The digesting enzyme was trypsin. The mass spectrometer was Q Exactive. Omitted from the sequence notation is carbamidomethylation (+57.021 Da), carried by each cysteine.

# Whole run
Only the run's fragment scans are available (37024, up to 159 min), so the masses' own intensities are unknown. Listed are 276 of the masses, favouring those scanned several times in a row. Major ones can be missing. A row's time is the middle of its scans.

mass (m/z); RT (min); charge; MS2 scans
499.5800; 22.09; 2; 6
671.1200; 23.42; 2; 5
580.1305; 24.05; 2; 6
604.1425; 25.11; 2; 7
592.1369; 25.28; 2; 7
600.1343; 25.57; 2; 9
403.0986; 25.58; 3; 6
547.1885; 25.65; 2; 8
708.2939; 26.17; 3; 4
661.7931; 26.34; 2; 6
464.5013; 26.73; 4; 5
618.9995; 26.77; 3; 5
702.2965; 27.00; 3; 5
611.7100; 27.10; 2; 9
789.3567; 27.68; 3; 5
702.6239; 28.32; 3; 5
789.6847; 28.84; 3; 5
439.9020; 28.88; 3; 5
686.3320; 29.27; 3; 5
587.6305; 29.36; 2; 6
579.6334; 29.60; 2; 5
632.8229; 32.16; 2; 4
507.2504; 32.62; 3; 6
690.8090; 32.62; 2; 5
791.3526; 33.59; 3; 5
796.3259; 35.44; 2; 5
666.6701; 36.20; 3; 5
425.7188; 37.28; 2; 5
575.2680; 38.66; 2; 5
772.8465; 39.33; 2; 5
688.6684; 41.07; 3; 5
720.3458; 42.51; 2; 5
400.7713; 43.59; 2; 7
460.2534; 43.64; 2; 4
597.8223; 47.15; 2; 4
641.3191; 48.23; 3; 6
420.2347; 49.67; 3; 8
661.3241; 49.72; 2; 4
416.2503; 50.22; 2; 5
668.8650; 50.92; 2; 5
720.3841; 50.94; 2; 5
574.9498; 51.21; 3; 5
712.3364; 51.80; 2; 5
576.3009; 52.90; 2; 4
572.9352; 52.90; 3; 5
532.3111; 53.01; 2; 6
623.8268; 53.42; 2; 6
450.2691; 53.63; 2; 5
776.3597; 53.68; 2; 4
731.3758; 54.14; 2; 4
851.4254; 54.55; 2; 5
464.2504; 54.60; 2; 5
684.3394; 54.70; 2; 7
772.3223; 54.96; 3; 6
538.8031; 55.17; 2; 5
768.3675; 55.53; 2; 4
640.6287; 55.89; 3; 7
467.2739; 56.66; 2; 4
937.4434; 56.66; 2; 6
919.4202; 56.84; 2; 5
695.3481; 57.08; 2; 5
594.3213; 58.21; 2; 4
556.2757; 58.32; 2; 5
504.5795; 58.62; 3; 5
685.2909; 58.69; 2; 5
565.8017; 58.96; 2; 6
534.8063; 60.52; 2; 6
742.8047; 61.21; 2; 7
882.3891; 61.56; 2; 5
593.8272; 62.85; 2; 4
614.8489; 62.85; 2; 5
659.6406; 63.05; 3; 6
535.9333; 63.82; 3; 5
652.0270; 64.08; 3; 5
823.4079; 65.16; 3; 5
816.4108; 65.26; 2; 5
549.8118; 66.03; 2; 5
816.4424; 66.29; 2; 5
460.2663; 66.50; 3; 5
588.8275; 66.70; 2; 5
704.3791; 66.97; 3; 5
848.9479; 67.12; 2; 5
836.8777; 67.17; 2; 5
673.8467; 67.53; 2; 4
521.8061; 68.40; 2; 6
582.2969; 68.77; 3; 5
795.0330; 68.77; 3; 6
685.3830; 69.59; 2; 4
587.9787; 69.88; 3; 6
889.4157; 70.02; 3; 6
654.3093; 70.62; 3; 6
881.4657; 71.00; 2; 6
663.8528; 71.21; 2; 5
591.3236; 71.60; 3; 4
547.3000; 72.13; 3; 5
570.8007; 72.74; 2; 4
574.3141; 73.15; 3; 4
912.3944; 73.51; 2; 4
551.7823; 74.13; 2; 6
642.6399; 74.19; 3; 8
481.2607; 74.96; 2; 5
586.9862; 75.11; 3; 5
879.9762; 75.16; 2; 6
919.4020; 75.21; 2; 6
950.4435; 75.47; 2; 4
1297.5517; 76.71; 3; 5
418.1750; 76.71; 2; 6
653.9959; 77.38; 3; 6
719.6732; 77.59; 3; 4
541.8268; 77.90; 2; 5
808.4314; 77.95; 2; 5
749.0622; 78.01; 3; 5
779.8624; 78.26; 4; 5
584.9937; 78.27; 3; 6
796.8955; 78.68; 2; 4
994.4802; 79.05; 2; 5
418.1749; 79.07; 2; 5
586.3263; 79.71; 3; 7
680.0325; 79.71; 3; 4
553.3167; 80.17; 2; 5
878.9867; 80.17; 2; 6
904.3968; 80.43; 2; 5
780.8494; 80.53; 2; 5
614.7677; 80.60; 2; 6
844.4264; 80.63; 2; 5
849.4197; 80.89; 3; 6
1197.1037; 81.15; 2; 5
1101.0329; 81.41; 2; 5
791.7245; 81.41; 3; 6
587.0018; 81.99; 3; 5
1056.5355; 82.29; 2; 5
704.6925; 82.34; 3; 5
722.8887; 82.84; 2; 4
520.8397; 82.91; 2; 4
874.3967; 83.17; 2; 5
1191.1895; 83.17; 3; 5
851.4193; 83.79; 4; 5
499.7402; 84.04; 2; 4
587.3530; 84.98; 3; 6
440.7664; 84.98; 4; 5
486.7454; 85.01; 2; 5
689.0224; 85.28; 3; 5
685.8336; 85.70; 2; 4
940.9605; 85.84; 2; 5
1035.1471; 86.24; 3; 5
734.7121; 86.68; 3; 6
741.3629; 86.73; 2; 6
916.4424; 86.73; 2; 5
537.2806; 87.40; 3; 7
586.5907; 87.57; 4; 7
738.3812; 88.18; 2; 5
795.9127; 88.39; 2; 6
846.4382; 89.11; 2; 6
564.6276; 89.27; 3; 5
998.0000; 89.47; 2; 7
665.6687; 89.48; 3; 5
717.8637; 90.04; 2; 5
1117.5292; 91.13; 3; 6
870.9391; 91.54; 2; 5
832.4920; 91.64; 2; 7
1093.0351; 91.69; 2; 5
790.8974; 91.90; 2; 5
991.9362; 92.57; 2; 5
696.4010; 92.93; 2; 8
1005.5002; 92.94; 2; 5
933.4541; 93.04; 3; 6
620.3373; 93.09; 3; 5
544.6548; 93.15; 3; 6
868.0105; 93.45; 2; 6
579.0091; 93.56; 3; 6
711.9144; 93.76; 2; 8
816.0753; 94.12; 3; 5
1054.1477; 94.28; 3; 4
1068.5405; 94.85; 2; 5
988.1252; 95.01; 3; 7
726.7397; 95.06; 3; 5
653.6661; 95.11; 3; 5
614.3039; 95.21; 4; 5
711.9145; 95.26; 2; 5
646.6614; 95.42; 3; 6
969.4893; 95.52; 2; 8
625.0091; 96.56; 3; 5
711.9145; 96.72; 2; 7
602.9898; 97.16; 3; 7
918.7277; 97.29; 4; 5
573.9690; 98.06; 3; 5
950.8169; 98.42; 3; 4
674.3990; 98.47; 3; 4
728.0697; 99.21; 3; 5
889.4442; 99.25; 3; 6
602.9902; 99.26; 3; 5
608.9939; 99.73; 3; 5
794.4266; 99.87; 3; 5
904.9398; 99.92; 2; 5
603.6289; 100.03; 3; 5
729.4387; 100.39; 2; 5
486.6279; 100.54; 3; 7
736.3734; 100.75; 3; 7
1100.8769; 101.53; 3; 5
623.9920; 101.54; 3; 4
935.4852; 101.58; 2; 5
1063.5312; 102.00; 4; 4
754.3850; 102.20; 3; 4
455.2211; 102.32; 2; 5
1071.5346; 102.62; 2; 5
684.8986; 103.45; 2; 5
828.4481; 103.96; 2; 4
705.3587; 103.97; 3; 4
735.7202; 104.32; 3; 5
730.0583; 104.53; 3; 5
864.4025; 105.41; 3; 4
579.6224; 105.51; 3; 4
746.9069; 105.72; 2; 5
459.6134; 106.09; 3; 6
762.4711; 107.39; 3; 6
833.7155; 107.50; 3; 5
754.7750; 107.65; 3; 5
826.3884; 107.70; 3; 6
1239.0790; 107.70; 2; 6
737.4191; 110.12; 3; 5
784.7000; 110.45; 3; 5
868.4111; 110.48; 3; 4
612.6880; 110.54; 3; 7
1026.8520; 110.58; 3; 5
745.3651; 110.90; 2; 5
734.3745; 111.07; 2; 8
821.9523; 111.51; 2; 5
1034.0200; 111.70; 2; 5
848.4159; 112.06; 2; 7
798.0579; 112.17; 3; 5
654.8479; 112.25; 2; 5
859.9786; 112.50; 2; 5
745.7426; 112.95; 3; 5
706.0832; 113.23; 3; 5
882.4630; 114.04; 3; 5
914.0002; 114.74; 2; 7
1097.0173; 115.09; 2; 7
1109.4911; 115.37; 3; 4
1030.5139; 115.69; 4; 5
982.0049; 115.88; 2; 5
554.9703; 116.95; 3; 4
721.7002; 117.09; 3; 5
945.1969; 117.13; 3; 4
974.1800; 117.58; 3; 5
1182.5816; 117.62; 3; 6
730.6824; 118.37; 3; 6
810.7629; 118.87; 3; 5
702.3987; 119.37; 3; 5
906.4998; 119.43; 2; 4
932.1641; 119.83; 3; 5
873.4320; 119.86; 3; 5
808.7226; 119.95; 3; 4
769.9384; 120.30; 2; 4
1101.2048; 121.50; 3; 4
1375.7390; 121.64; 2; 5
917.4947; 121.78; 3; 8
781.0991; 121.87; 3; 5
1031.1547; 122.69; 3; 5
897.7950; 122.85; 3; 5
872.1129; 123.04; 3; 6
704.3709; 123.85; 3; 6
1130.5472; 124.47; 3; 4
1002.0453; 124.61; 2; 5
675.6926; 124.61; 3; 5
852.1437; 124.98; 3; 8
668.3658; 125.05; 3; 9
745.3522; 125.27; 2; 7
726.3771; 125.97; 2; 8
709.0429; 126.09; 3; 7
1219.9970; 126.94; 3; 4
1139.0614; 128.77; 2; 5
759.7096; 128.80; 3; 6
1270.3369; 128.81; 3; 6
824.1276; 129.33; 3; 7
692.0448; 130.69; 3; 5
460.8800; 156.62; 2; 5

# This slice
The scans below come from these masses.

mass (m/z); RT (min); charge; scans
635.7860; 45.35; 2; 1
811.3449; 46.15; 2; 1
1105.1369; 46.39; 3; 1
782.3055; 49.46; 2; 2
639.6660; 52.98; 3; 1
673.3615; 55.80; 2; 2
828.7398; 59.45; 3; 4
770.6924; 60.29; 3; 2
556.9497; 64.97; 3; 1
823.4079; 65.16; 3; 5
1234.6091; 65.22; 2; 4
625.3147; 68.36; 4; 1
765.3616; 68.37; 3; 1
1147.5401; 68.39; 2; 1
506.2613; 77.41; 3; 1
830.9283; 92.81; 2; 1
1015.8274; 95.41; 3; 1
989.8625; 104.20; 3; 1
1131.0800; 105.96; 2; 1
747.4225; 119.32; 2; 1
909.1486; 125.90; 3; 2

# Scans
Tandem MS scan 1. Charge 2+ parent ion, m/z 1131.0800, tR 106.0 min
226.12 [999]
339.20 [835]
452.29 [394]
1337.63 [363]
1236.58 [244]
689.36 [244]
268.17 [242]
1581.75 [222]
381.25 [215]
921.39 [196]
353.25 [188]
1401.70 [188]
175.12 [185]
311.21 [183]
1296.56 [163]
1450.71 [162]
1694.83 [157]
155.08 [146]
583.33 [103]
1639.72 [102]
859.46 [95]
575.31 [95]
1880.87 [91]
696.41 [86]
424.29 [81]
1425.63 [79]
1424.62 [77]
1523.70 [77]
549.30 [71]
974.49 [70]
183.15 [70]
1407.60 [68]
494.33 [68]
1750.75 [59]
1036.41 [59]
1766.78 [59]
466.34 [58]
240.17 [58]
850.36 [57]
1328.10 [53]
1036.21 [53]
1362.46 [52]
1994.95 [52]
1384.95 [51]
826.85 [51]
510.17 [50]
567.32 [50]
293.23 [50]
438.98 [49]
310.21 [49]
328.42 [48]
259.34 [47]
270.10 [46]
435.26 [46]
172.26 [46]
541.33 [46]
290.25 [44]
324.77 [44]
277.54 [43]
Best match: none found

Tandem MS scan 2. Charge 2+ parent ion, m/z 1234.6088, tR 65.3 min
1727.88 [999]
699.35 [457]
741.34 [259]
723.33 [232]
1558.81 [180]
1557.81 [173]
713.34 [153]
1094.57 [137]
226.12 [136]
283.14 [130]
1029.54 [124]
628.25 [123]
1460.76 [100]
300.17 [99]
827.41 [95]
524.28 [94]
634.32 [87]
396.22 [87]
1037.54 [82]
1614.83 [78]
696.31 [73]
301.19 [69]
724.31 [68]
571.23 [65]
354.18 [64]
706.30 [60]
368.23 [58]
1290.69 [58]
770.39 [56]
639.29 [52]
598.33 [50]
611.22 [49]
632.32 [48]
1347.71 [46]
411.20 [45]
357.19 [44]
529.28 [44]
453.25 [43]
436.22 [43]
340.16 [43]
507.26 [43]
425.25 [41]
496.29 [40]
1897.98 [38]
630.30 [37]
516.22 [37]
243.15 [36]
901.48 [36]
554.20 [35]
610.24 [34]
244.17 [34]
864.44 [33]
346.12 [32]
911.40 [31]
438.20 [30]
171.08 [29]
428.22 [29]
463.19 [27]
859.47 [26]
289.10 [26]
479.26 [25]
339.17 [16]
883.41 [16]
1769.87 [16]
Best match: GCAGPQGIP(+15.99)GPP(+15.99)GPVGPLGAP(+15.99)GPMGPK
ID confidence: 0.75
Interpreted peaks:
244.17  y2 +PK
301.19  y3 +G
529.28  y5 +PM
699.35  y7 +P(+15.99)G
770.39  y8 +A
827.41  y9 +G
1037.54  y11 +PL
1094.57  y12 +G
1290.69  y14 +PV
1347.71  y15 +G
1460.76  y16 +P(+15.99)
1557.81  y17 +P
1614.83  y18 +G
1727.88  y19 +P(+15.99)
864.44  y19++
1897.98  y21 +GI
289.10  b3 +GCA
346.12  b4 +G
571.23  b6 +PQ
628.25  b7 +G
741.34  b8 +I
911.40  b10 +P(+15.99)G
1769.87  b20
554.20  b6-NH3
610.24  b7-H2O
611.22  b7-NH3
723.33  b8-H2O
724.31  b8-NH3
713.34  a8
883.41  a10
171.08  int. P(+15.99)G
226.12  int. PQ
283.14  int. GPQ
339.17  int. AP(+15.99)GP
340.16  int. GPQG
354.18  int. AGPQ
396.22  int. PQGI
438.20  int. P(+15.99)GPP(+15.99)G
1558.81  y17 isotope

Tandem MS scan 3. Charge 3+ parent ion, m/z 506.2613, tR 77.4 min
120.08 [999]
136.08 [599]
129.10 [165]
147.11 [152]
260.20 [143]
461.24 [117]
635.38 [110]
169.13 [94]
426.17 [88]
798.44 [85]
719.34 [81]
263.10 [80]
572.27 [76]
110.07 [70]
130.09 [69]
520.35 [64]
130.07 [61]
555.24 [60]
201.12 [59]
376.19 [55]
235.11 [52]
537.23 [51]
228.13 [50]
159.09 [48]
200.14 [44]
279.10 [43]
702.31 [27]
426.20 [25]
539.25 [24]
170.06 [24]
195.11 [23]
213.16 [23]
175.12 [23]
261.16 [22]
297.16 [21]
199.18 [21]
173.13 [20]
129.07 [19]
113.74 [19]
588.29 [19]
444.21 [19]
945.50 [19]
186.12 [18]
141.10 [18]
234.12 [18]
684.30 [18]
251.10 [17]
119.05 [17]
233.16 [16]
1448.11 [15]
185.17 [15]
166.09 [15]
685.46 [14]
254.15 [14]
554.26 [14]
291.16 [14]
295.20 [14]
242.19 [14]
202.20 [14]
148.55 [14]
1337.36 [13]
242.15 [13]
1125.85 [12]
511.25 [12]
Best match: KGEEQFYDFIIK
ID confidence: 0.99
Interpreted peaks:
147.11  y1 +K
260.20  y2 +I
520.35  y4 +FI
635.38  y5 +D
798.44  y6 +Y
945.50  y7 +F
186.12  b2 +KG
444.21  b4 +EE
572.27  b5 +Q
719.34  b6 +F
129.10  y1-H2O
130.09  y1-NH3
242.19  y2-H2O
297.16  b3-H2O
426.20  b4-H2O
554.26  b5-H2O
555.24  b5-NH3
702.31  b6-NH3
233.16  int. FI-CO
235.11  int. DF-CO
251.10  int. YD-CO
261.16  int. FI
263.10  int. DF
279.10  int. YD
376.19  int. DFI
426.17  int. FYD
539.25  int. YDFI
120.08  imm F
136.08  imm Y

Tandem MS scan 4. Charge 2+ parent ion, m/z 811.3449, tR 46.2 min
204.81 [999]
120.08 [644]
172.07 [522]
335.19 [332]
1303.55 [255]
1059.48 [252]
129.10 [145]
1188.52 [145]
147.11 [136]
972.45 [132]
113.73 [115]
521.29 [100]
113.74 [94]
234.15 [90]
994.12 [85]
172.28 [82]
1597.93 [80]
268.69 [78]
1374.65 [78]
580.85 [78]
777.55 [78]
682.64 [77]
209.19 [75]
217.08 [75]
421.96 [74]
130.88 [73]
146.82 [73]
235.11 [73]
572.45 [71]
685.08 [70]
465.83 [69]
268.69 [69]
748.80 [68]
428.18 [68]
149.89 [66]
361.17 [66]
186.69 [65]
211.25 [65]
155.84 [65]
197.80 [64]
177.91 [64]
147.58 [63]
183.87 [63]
Best match: GNFDESYCQSVTSK
ID confidence: 0.99
Interpreted peaks:
147.11  y1 +K
234.15  y2 +S
335.19  y3 +T
521.29  y5 +SV
972.45  y8 +YCQ
1059.48  y9 +S
1188.52  y10 +E
1303.55  y11 +D
172.07  b2 +GN
129.10  y1-H2O
217.08  int. ES
120.08  imm F

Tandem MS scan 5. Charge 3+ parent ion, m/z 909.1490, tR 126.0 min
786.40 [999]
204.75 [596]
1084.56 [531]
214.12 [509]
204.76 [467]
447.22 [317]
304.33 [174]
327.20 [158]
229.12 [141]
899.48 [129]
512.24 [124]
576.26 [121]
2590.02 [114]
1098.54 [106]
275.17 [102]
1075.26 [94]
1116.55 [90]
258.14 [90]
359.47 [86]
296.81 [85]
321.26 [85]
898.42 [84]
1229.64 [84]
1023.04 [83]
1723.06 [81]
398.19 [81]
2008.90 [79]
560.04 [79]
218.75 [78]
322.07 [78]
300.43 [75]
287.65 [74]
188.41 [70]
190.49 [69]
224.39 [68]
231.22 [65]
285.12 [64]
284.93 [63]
Best match: NVLGDASSTASLIVEALGQLPLEGDQK
ID confidence: 0.90
Interpreted peaks:
275.17  y2 +QK
447.22  y4 +GD
576.26  y5 +E
786.40  y7 +PL
899.48  y8 +L
1084.56  y10 +GQ
214.12  b2 +NV
327.20  b3 +L
1116.55  b12
1229.64  b13 +I
258.14  y2-NH3
898.42  b10-H2O
1098.54  b12-H2O
229.12  int. VE
512.24  int. PLEGD

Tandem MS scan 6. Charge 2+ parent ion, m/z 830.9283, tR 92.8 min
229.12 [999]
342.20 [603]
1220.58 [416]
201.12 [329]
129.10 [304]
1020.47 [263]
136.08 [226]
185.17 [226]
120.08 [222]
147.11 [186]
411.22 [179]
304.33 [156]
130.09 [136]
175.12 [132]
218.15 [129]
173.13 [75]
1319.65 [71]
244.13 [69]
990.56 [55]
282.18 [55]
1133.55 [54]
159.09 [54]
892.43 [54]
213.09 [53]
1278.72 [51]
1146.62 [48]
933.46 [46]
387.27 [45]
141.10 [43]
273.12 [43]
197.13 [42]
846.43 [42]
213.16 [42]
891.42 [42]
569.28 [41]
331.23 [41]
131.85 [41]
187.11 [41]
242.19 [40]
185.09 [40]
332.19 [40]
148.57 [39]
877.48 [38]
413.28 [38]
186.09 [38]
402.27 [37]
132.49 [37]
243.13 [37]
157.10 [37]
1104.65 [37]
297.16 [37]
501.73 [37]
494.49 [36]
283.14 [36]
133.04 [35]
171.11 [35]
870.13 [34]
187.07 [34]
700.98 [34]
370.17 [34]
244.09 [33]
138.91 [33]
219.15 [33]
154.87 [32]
Best match: VELVSLEDMENALAK
ID confidence: 0.99
Interpreted peaks:
147.11  y1 +K
218.15  y2 +A
331.23  y3 +L
402.27  y4 +A
891.42  y8
1020.47  y9 +E
1133.55  y10 +L
1220.58  y11 +S
1319.65  y12 +V
229.12  b2 +VE
342.20  b3 +L
129.10  y1-H2O
130.09  y1-NH3
501.73  y9-H2O++
201.12  a2
185.17  int. LV-CO
186.09  int. NA
187.11  int. VS
213.16  int. LV
243.13  int. EL
244.09  int. EN
413.28  int. LVSL

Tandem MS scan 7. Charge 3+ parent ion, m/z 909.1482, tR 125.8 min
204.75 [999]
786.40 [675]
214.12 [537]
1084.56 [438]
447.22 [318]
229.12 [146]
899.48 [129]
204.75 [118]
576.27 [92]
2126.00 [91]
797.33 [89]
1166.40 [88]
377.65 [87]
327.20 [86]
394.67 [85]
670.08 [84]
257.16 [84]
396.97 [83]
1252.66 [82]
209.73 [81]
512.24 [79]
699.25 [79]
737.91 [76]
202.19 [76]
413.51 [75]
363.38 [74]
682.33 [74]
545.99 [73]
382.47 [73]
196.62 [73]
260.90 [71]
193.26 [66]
The same precursor as scan 5 and at about the same time. The peaks in common include scan 5's b2, b3, y4, y5, y7, y8 and y10.
Best match: NVLGDASSTASLIVEALGQLPLEGDQK
ID confidence: 0.90
Interpreted peaks:
447.22  y4
576.27  y5 +E
786.40  y7 +PL
899.48  y8 +L
1084.56  y10 +GQ
214.12  b2 +NV
327.20  b3 +L
257.16  y2-H2O
229.12  int. VE
512.24  int. PLEGD

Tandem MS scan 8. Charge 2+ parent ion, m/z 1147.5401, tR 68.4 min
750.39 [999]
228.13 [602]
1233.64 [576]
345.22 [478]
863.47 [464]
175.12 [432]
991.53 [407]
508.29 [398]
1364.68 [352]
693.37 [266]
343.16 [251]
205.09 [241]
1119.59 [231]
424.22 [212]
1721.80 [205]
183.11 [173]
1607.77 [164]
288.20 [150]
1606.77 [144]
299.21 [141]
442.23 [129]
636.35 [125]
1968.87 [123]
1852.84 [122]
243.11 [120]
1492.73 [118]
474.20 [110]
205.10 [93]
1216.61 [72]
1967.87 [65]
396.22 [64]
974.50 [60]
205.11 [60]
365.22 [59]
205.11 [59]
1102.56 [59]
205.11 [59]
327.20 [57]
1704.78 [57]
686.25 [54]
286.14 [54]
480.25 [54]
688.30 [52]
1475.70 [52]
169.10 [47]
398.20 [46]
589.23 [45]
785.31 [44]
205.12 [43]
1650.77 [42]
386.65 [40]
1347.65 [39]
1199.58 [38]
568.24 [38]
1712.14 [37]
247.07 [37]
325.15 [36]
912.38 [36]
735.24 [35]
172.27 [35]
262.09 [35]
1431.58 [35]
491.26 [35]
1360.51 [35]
Best match: VGAVDMDNQMNQQLGGQYGIR
ID confidence: 0.99
Interpreted peaks:
175.12  y1 +R
288.20  y2 +I
345.22  y3 +G
508.29  y4 +Y
636.35  y5 +Q
693.37  y6 +G
750.39  y7 +G
863.47  y8 +L
991.53  y9 +Q
1119.59  y10 +Q
1233.64  y11 +N
1364.68  y12 +M
1492.73  y13 +Q
1606.77  y14 +N
1721.80  y15 +D
1852.84  y16 +M
1967.87  y17 +D
228.13  b3 +VGA
327.20  b4 +V
442.23  b5 +D
688.30  b7 +MD
491.26  y4-NH3
974.50  y9-NH3
1102.56  y10-NH3
1216.61  y11-NH3
1347.65  y12-NH3
1475.70  y13-NH3
1704.78  y15-NH3
424.22  b5-H2O
785.31  b8-NH3
912.38  b9-H2O
299.21  a4
243.11  int. NQ
247.07  int. DM
286.14  int. AVD
343.16  int. GAVD
1607.77  y14 isotope
1968.87  y17 isotope

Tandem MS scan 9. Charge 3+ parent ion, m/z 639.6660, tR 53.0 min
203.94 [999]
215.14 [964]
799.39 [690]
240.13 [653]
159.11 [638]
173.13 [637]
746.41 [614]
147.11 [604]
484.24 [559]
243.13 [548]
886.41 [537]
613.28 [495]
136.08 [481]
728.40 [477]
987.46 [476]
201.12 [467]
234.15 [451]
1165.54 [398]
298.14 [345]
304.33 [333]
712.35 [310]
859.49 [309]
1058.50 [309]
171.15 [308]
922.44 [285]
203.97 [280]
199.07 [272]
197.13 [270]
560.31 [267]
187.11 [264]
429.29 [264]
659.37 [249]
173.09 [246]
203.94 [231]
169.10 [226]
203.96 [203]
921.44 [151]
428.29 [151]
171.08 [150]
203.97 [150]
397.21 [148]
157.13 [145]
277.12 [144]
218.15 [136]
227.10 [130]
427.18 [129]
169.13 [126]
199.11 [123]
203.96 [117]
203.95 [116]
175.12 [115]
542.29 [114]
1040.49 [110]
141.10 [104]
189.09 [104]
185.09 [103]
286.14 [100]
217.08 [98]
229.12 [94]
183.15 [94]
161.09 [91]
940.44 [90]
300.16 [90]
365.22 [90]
Best match: KQTTTVSLATSSVESYSK
ID confidence: 0.99
Interpreted peaks:
147.11  y1 +K
234.15  y2 +S
397.21  y3 +Y
199.11  y3++
484.24  y4 +S
613.28  y5 +E
712.35  y6 +V
799.39  y7 +S
886.41  y8 +S
987.46  y9 +T
1058.50  y10 +A
560.31  b5
659.37  b6 +V
746.41  b7 +S
859.49  b8 +L
298.14  y5-H2O++
1040.49  y10-H2O
240.13  b2-NH3
542.29  b5-H2O
728.40  b7-H2O
159.11  int. VS-CO
161.09  int. TS-CO
169.10  int. VS-H2O
171.08  int. TS-H2O
173.09  int. AT
173.13  int. TV-CO
187.11  int. VS
189.09  int. TS
199.07  int. ES-H2O
201.12  int. TV
217.08  int. ES
229.12  int. VE
136.08  imm Y

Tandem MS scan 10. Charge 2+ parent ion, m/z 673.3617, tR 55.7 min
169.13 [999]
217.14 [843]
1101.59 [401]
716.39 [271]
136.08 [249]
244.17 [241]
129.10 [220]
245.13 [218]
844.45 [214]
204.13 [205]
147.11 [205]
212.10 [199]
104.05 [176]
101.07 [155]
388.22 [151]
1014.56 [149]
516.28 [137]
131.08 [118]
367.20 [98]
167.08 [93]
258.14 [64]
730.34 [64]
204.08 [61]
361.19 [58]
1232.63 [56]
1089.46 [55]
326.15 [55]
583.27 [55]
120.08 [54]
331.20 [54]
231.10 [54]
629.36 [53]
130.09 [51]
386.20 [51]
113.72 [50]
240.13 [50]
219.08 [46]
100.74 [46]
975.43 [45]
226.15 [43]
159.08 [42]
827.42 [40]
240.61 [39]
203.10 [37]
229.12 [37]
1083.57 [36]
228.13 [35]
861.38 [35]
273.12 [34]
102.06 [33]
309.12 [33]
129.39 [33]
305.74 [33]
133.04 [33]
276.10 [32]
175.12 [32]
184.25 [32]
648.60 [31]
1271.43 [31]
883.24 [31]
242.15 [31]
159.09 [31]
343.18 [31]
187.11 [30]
Best match: IMSGLQSLQGSPK
ID confidence: 0.99
Interpreted peaks:
147.11  y1 +K
244.17  y2 +P
331.20  y3 +S
388.22  y4 +G
516.28  y5 +Q
629.36  y6 +L
716.39  y7 +S
844.45  y8 +Q
1014.56  y10 +GL
1101.59  y11 +S
1232.63  y12 +M
245.13  b2 +IM
129.10  y1-H2O
130.09  y1-NH3
226.15  y2-H2O
827.42  y8-NH3
1083.57  y11-H2O
217.14  a2
219.08  int. MS
240.13  int. SGL-H2O
242.15  int. LQ
258.14  int. SGL
273.12  int. QGS
276.10  int. MSG
386.20  int. SGLQ
101.07  imm Q
104.05  imm M
Likely also present: SAPNNMFSEYGK (2+), giving b2 159.08, y2 204.13, y3 367.20, y5 583.27, y6 730.34, y7 861.38, y8 975.43, y9 1089.46

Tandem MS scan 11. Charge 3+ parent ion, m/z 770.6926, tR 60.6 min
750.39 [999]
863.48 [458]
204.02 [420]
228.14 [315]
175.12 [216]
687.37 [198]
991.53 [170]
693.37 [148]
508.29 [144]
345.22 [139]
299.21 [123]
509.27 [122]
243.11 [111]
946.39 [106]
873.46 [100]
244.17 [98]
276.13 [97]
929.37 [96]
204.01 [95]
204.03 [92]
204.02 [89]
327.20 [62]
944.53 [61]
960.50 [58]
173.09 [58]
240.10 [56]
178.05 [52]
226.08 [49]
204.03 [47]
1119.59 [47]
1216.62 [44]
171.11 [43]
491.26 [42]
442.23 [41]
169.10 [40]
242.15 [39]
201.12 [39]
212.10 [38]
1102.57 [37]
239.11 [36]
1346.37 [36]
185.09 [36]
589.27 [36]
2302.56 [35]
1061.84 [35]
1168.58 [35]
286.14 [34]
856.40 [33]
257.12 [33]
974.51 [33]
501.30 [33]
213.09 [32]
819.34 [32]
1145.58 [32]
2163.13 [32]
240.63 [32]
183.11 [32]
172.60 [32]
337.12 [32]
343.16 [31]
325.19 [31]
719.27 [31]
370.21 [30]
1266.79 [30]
Relative to scan 8, the neutral mass is about 15.99 Da heavier. Recurring here: scan 8's y1, y3, y4, y6, y7, y8, y9 and y10.
Best match: VGAVDM(+15.99)DNQMNQQLGGQYGIR
ID confidence: 0.99
Interpreted peaks:
175.12  y1 +R
345.22  y3 +GI
508.29  y4 +Y
693.37  y6 +GQ
750.39  y7 +G
863.48  y8 +L
991.53  y9 +Q
1119.59  y10 +Q
228.14  b3 +VGA
327.20  b4 +V
442.23  b5 +D
589.27  b6 +M(+15.99)
946.39  b9 +DNQ
491.26  y4-NH3
974.51  y9-NH3
1102.57  y10-NH3
1216.62  y11-NH3
929.37  b9-NH3
299.21  a4
171.11  int. AV
242.15  int. QL
243.11  int. NQ
257.12  int. QQ
286.14  int. AVD
343.16  int. GAVD
370.21  int. QQL

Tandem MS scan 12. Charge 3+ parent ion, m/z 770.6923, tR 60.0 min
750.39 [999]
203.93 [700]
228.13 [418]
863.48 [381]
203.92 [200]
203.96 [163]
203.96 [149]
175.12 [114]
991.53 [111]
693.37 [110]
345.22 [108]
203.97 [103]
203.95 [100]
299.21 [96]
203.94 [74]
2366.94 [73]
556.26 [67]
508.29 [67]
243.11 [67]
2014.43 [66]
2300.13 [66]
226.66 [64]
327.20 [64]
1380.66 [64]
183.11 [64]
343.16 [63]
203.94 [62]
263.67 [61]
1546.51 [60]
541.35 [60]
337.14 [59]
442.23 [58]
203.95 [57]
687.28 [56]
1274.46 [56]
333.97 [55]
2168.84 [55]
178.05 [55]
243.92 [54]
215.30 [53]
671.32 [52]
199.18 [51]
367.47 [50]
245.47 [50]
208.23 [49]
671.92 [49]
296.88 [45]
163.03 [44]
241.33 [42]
Same precursor as scan 11. A modification may sit on another residue here, which would move the fragments between the two sites. Recurring here: that scan's b5, y1, y3, y4, y6, y7, y8 and y9.
Best match: VGAVDMDNQM(+15.99)NQQLGGQYGIR
ID confidence: 0.85
Other candidates: VGAVDM(+15.99)DNQMNQQLGGQYGIR (0.10)
Interpreted peaks (first sequence):
175.12  y1 +R
345.22  y3 +GI
508.29  y4 +Y
693.37  y6 +GQ
750.39  y7 +G
863.48  y8 +L
991.53  y9 +Q
1380.66  y12 +M(+15.99)NQ
228.13  b3 +VGA
327.20  b4 +V
442.23  b5 +D
299.21  a4
243.11  int. NQ
343.16  int. GAVD

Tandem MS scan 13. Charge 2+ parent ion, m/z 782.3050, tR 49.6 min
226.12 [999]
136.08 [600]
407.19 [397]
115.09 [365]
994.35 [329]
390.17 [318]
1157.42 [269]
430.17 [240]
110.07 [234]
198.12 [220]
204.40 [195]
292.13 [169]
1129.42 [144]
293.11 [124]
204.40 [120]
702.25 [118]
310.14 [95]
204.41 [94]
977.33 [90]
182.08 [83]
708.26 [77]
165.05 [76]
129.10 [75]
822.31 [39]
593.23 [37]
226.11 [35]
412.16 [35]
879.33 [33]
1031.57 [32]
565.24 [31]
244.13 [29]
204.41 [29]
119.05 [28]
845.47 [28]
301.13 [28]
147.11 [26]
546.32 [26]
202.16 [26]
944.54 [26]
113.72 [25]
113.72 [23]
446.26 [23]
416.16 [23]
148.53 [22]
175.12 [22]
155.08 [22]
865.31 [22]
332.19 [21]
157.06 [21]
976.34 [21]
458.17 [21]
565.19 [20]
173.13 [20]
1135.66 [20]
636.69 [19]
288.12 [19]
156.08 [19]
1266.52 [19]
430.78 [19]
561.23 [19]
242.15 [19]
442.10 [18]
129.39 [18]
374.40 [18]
Best match: YEHYDNGDYPQY
ID confidence: 0.99
Interpreted peaks:
182.08  y1 +Y
310.14  y2 +Q
407.19  y3 +P
293.11  b2 +YE
430.17  b3 +H
593.23  b4 +Y
708.26  b5 +D
822.31  b6 +N
879.33  b7 +G
994.35  b8 +D
1157.42  b9 +Y
292.13  y2-H2O
390.17  y3-NH3
412.16  b3-H2O
976.34  b8-H2O
977.33  b8-NH3
565.24  a4
1129.42  a9
198.12  int. PQ-CO
226.12  int. PQ
301.13  int. HY
416.16  int. HYD
110.07  imm H
136.08  imm Y

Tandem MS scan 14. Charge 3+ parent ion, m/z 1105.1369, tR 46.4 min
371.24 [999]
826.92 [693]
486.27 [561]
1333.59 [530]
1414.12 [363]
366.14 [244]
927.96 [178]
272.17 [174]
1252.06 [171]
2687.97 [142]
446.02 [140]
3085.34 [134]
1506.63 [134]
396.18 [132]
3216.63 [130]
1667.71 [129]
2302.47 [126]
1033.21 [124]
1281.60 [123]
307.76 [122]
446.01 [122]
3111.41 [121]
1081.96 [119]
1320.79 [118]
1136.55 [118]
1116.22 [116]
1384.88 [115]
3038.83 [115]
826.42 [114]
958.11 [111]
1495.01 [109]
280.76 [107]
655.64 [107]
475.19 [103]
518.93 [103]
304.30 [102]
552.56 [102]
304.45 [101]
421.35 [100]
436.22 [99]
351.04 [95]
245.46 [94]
Best match: no peptide assigned

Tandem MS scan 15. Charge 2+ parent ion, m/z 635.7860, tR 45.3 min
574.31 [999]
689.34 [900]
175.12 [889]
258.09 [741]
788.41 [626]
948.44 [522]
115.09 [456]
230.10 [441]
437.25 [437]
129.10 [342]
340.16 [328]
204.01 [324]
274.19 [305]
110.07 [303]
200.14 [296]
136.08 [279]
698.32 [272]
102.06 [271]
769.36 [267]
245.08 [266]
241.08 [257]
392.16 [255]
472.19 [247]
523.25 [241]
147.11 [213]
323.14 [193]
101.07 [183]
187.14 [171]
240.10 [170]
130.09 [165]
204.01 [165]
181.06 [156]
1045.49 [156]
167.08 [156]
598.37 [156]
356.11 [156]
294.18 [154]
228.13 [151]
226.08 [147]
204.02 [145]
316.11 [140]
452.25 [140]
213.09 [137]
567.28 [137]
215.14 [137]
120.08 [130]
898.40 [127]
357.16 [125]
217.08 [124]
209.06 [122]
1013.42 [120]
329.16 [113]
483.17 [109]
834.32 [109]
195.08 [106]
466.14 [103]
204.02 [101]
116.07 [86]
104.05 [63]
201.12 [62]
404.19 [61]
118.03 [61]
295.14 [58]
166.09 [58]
Best match: (-17.03)-QNPCVDHYVR
ID confidence: 0.99
Interpreted peaks:
175.12  y1 +R
274.19  y2 +V
437.25  y3 +Y
574.31  y4 +H
689.34  y5 +D
788.41  y6 +V
948.44  y7 +C
1045.49  y8 +P
523.25  y8++
226.08  b2 +(-17.03)-QN
323.14  b3 +P
483.17  b4 +C
834.32  b7 +VDH
209.06  b2-NH3
466.14  b4-NH3
295.14  a3
230.10  int. PC-CO
258.09  int. PC
357.16  int. PCV
472.19  int. PCVD
101.07  imm Q
110.07  imm H
136.08  imm Y

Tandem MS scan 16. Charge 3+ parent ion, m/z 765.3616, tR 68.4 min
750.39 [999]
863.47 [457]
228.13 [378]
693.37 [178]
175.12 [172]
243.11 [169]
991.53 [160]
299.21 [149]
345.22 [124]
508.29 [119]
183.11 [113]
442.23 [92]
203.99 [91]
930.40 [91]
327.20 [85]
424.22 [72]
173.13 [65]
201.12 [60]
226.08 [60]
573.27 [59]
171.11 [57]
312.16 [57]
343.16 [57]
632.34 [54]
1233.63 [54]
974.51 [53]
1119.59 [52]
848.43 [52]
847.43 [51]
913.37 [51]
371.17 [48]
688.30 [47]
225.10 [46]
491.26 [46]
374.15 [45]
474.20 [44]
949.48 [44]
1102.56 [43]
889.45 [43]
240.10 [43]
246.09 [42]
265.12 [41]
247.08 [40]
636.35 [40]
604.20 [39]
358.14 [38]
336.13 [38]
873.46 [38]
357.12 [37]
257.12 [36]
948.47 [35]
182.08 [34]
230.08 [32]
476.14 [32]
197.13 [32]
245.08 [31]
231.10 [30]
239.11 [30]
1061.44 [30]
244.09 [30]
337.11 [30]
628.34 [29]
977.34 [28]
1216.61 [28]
Same neutral mass as scan 8, at another charge and at about the same time. Shared peaks include that scan's y4, y5, y6, y7, y8, y9, y10 and y11.
Best match: VGAVDMDNQMNQQLGGQYGIR
ID confidence: 0.99
Interpreted peaks:
175.12  y1 +R
345.22  y3 +GI
508.29  y4 +Y
636.35  y5 +Q
693.37  y6 +G
750.39  y7 +G
863.47  y8 +L
991.53  y9 +Q
1119.59  y10 +Q
1233.63  y11 +N
228.13  b3 +VGA
327.20  b4 +V
442.23  b5 +D
573.27  b6 +M
688.30  b7 +D
930.40  b9 +NQ
1061.44  b10 +M
491.26  y4-NH3
974.51  y9-NH3
1102.56  y10-NH3
1216.61  y11-NH3
424.22  b5-H2O
913.37  b9-NH3
299.21  a4
171.11  int. AV
230.08  int. DN
243.11  int. NQ
246.09  int. MN
247.08  int. DM
257.12  int. QQ
343.16  int. GAVD
358.14  int. DNQ
371.17  int. NQQ
374.15  int. NQM
476.14  int. DMDN

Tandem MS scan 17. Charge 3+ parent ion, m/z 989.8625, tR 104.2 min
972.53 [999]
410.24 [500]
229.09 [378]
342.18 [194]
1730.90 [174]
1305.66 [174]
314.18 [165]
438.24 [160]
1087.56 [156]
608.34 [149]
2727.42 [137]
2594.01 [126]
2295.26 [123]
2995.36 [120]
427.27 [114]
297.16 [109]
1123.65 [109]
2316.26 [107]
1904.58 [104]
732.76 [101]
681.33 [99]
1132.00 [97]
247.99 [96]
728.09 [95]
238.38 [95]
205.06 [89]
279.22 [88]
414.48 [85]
Best match: GGNLLGLGSNLNKPVEVFADPMTNLLAGR
ID confidence: 0.60
Interpreted peaks:
972.53  y9
1087.56  y10 +D
1305.66  y12 +FA
229.09  b3 +GGN
342.18  b4 +L
608.34  b7-NH3
314.18  a4

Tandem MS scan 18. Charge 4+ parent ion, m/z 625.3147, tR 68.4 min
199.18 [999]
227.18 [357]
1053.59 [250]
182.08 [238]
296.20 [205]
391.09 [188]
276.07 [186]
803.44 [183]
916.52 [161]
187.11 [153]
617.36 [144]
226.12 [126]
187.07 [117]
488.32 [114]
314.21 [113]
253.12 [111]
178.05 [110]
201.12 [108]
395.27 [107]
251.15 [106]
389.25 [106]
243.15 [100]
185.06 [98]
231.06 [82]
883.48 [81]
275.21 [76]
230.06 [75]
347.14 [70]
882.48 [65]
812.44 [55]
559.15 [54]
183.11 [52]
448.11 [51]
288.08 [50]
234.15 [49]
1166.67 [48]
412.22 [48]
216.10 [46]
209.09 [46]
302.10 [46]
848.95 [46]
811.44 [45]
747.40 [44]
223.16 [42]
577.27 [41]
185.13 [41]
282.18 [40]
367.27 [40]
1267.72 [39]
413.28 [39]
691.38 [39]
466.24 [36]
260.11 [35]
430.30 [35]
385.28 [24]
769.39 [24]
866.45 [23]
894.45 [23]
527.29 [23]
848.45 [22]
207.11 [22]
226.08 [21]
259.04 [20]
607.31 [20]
Best match: IISVCDDGEQNTIHLWEVNKK
ID confidence: 0.99
Interpreted peaks:
275.21  y2 +KK
389.25  y3 +N
488.32  y4 +V
617.36  y5 +E
803.44  y6 +W
916.52  y7 +L
1053.59  y8 +H
527.29  y8++
1166.67  y9 +I
1267.72  y10 +T
691.38  y11++ +N
848.45  y14++ +GEQ
227.18  b2 +II
314.21  b3 +S
413.28  b4 +V
296.20  b3-H2O
395.27  b4-H2O
199.18  a2
385.28  a4
183.11  int. IS-H2O
187.07  int. GE
187.11  int. SV
201.12  int. IS
216.10  int. NT
223.16  int. IH-CO
231.06  int. DD
243.15  int. NK
251.15  int. IH
260.11  int. VC
276.07  int. CD
288.08  int. DDG
302.10  int. DGE
347.14  int. SVC
391.09  int. CDD
448.11  int. CDDG
466.24  int. NTIH

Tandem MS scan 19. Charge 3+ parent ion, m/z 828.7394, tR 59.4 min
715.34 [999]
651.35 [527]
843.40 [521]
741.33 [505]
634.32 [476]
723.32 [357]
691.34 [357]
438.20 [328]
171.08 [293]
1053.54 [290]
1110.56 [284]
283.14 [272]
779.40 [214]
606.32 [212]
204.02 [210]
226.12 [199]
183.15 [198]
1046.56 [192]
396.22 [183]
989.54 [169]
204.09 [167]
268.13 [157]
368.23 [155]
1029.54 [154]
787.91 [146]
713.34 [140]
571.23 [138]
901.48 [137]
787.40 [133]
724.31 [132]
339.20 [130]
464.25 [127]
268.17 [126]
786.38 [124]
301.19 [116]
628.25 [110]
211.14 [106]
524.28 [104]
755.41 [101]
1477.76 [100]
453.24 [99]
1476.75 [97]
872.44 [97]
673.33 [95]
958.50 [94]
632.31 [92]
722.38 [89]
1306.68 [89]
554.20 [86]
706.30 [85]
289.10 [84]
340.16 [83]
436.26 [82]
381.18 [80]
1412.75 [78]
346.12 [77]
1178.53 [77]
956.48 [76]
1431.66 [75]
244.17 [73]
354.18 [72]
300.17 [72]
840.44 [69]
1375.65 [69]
Best match: GCAGPQGIP(+15.99)GPP(+15.99)GPVGPLGAP(+15.99)GPM(+15.99)GPK
ID confidence: 0.60
Other candidates: GCAGPQGIP(+15.99)GPP(+15.99)GPVGPLGAP(+15.99)GP(+15.99)MGPK (0.05)
Interpreted peaks (first sequence):
244.17  y2 +PK
301.19  y3 +G
715.34  y7
786.38  y8 +A
843.40  y9 +G
956.48  y10 +L
1053.54  y11 +P
1110.56  y12 +G
1306.68  y14 +PV
1476.75  y16 +P(+15.99)G
787.40  y17++ +P
872.44  y19++ +P(+15.99)G
289.10  b3 +GCA
346.12  b4 +G
571.23  b6 +PQ
628.25  b7 +G
741.33  b8 +I
1178.53  b13
1431.66  b16 +PVG
651.35  y7-CH4SO
722.38  y8-CH4SO
779.40  y9-CH4SO
989.54  y11-CH4SO
1046.56  y12-CH4SO
1412.75  y16-CH4SO
755.41  y17-CH4SO++
840.44  y19-CH4SO++
554.20  b6-NH3
723.32  b8-H2O
724.31  b8-NH3
713.34  a8
226.12  int. AGP
268.13  int. P(+15.99)GP
268.17  int. GPL
283.14  int. GPQ
339.20  int. PLGA
340.16  int. GPQG
354.18  int. AGPQ
381.18  int. P(+15.99)GPP(+15.99)
396.22  int. PQGI
438.20  int. P(+15.99)GPP(+15.99)G
464.25  int. PP(+15.99)GPV
787.91  y17++ isotope
1477.76  y16 isotope

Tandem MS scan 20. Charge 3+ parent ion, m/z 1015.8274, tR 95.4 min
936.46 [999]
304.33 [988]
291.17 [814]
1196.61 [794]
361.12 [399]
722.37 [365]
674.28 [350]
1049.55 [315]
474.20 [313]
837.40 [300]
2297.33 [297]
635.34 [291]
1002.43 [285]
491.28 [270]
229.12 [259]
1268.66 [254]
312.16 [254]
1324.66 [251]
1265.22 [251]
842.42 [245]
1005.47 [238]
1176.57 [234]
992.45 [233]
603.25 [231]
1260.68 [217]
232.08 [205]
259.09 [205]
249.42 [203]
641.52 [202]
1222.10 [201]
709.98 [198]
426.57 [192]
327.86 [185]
Best match: ICEAAEPPPCQTPVDLAFIVDSSGSIGSK
ID confidence: 0.90
Interpreted peaks:
291.17  y3 +GSK
491.28  y5 +SI
635.34  y7 +SG
722.37  y8 +S
837.40  y9 +D
936.46  y10 +V
1049.55  y11 +I
1196.61  y12 +F
474.20  b4
674.28  b6 +AE
229.12  int. DL
312.16  int. PVD
361.12  int. CEA

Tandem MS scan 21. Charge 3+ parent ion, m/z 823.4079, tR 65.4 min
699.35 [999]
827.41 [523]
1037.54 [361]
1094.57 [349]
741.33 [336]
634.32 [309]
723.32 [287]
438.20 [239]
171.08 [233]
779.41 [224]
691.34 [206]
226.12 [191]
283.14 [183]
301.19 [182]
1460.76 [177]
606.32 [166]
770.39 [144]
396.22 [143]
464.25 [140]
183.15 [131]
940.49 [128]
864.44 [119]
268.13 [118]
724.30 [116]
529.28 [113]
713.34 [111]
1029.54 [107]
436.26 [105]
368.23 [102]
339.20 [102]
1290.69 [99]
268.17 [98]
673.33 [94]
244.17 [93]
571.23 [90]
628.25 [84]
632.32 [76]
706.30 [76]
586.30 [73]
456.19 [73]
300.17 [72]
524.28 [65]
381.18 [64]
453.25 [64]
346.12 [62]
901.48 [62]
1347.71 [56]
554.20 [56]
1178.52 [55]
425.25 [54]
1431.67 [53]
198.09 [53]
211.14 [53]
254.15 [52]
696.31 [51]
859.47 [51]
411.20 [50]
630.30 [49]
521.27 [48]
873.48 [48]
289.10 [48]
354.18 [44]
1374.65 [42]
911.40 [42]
Best match: GCAGPQGIP(+15.99)GPP(+15.99)GPVGPLGAP(+15.99)GPMGPK
ID confidence: 0.70
Interpreted peaks:
244.17  y2 +PK
301.19  y3 +G
529.28  y5 +PM
586.30  y6 +G
699.35  y7 +P(+15.99)
770.39  y8 +A
827.41  y9 +G
940.49  y10 +L
1037.54  y11 +P
1094.57  y12 +G
1290.69  y14 +PV
1347.71  y15 +G
1460.76  y16 +P(+15.99)
779.41  y17++ +P
864.44  y19++ +P(+15.99)G
289.10  b3 +GCA
346.12  b4 +G
571.23  b6 +PQ
628.25  b7 +G
741.33  b8 +I
911.40  b10 +P(+15.99)G
1178.52  b13 +PP(+15.99)G
1374.65  b15 +PV
1431.67  b16 +G
554.20  b6-NH3
723.32  b8-H2O
724.30  b8-NH3
713.34  a8
171.08  int. P(+15.99)G
183.15  int. PL-CO
211.14  int. PL
226.12  int. PQ
254.15  int. GPV
268.13  int. P(+15.99)GP
268.17  int. GPL
283.14  int. GPQ
339.20  int. PLGA
354.18  int. AGPQ
381.18  int. P(+15.99)GPP(+15.99)
396.22  int. PQGI
438.20  int. P(+15.99)GPP(+15.99)G
456.19  int. P(+15.99)GPMG
464.25  int. PP(+15.99)GPV
521.27  int. PP(+15.99)GPVG

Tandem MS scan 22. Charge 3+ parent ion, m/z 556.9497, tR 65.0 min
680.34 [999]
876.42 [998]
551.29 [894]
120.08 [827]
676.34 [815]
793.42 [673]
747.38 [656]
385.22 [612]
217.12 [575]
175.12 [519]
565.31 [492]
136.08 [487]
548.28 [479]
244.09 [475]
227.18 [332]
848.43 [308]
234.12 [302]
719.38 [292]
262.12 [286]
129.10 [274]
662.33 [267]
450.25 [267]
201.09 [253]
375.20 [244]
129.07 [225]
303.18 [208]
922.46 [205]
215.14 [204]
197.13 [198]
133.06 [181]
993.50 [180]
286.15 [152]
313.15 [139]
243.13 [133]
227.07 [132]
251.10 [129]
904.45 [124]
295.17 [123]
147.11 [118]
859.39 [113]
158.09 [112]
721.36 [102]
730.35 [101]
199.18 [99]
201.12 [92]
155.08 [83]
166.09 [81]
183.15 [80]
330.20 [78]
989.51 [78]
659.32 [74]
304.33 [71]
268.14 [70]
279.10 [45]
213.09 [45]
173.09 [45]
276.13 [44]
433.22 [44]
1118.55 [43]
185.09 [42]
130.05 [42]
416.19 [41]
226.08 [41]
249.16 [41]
Best match: RLDYQAEIETFQR
ID confidence: 0.99
Interpreted peaks:
175.12  y1 +R
303.18  y2 +Q
450.25  y3 +F
551.29  y4 +T
680.34  y5 +E
793.42  y6 +I
922.46  y7 +E
993.50  y8 +A
385.22  b3 +RLD
548.28  b4 +Y
676.34  b5 +Q
747.38  b6 +A
876.42  b7 +E
989.51  b8 +I
1118.55  b9 +E
158.09  y1-NH3
286.15  y2-NH3
433.22  y3-NH3
662.33  y5-H2O
904.45  y7-H2O
659.32  b5-NH3
730.35  b6-NH3
859.39  b7-NH3
719.38  a6
848.43  a7
173.09  int. AE-CO
201.09  int. AE
215.14  int. EI-CO
243.13  int. EI
251.10  int. DY-CO
276.13  int. FQ
279.10  int. DY
120.08  imm F
136.08  imm Y

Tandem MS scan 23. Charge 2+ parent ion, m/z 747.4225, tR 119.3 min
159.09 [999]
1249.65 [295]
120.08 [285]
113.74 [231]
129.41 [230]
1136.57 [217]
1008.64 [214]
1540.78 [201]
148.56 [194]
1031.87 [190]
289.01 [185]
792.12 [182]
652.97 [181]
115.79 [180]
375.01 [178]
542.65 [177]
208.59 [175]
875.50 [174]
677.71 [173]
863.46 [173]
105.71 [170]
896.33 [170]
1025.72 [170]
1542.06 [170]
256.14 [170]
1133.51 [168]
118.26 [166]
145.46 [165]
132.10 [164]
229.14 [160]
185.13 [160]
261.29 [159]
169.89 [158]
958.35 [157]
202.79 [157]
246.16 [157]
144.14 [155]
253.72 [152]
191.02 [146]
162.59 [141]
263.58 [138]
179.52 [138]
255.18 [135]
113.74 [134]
Best match: no reliable match

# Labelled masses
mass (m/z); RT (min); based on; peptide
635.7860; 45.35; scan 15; (-17.03)-QNPCVDHYVR
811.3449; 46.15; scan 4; GNFDESYCQSVTSK
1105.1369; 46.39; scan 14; no label
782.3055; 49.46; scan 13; YEHYDNGDYPQY
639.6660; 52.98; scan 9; KQTTTVSLATSSVESYSK
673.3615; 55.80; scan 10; IMSGLQSLQGSPK
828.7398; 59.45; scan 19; GCAGPQGIP(+15.99)GPP(+15.99)GPVGPLGAP(+15.99)GPM(+15.99)GPK (uncertain)
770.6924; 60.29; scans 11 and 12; VGAVDM(+15.99)DNQMNQQLGGQYGIR
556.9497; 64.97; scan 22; RLDYQAEIETFQR
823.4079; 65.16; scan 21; GCAGPQGIP(+15.99)GPP(+15.99)GPVGPLGAP(+15.99)GPMGPK (uncertain)
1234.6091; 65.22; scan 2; GCAGPQGIP(+15.99)GPP(+15.99)GPVGPLGAP(+15.99)GPMGPK (uncertain)
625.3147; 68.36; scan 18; IISVCDDGEQNTIHLWEVNKK
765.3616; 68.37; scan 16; VGAVDMDNQMNQQLGGQYGIR
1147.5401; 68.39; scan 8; VGAVDMDNQMNQQLGGQYGIR
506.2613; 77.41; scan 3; KGEEQFYDFIIK
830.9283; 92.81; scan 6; VELVSLEDMENALAK
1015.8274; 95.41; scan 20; ICEAAEPPPCQTPVDLAFIVDSSGSIGSK
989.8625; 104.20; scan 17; GGNLLGLGSNLNKPVEVFADPMTNLLAGR (uncertain)
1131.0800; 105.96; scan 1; no label
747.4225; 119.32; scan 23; no label
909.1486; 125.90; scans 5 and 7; NVLGDASSTASLIVEALGQLPLEGDQK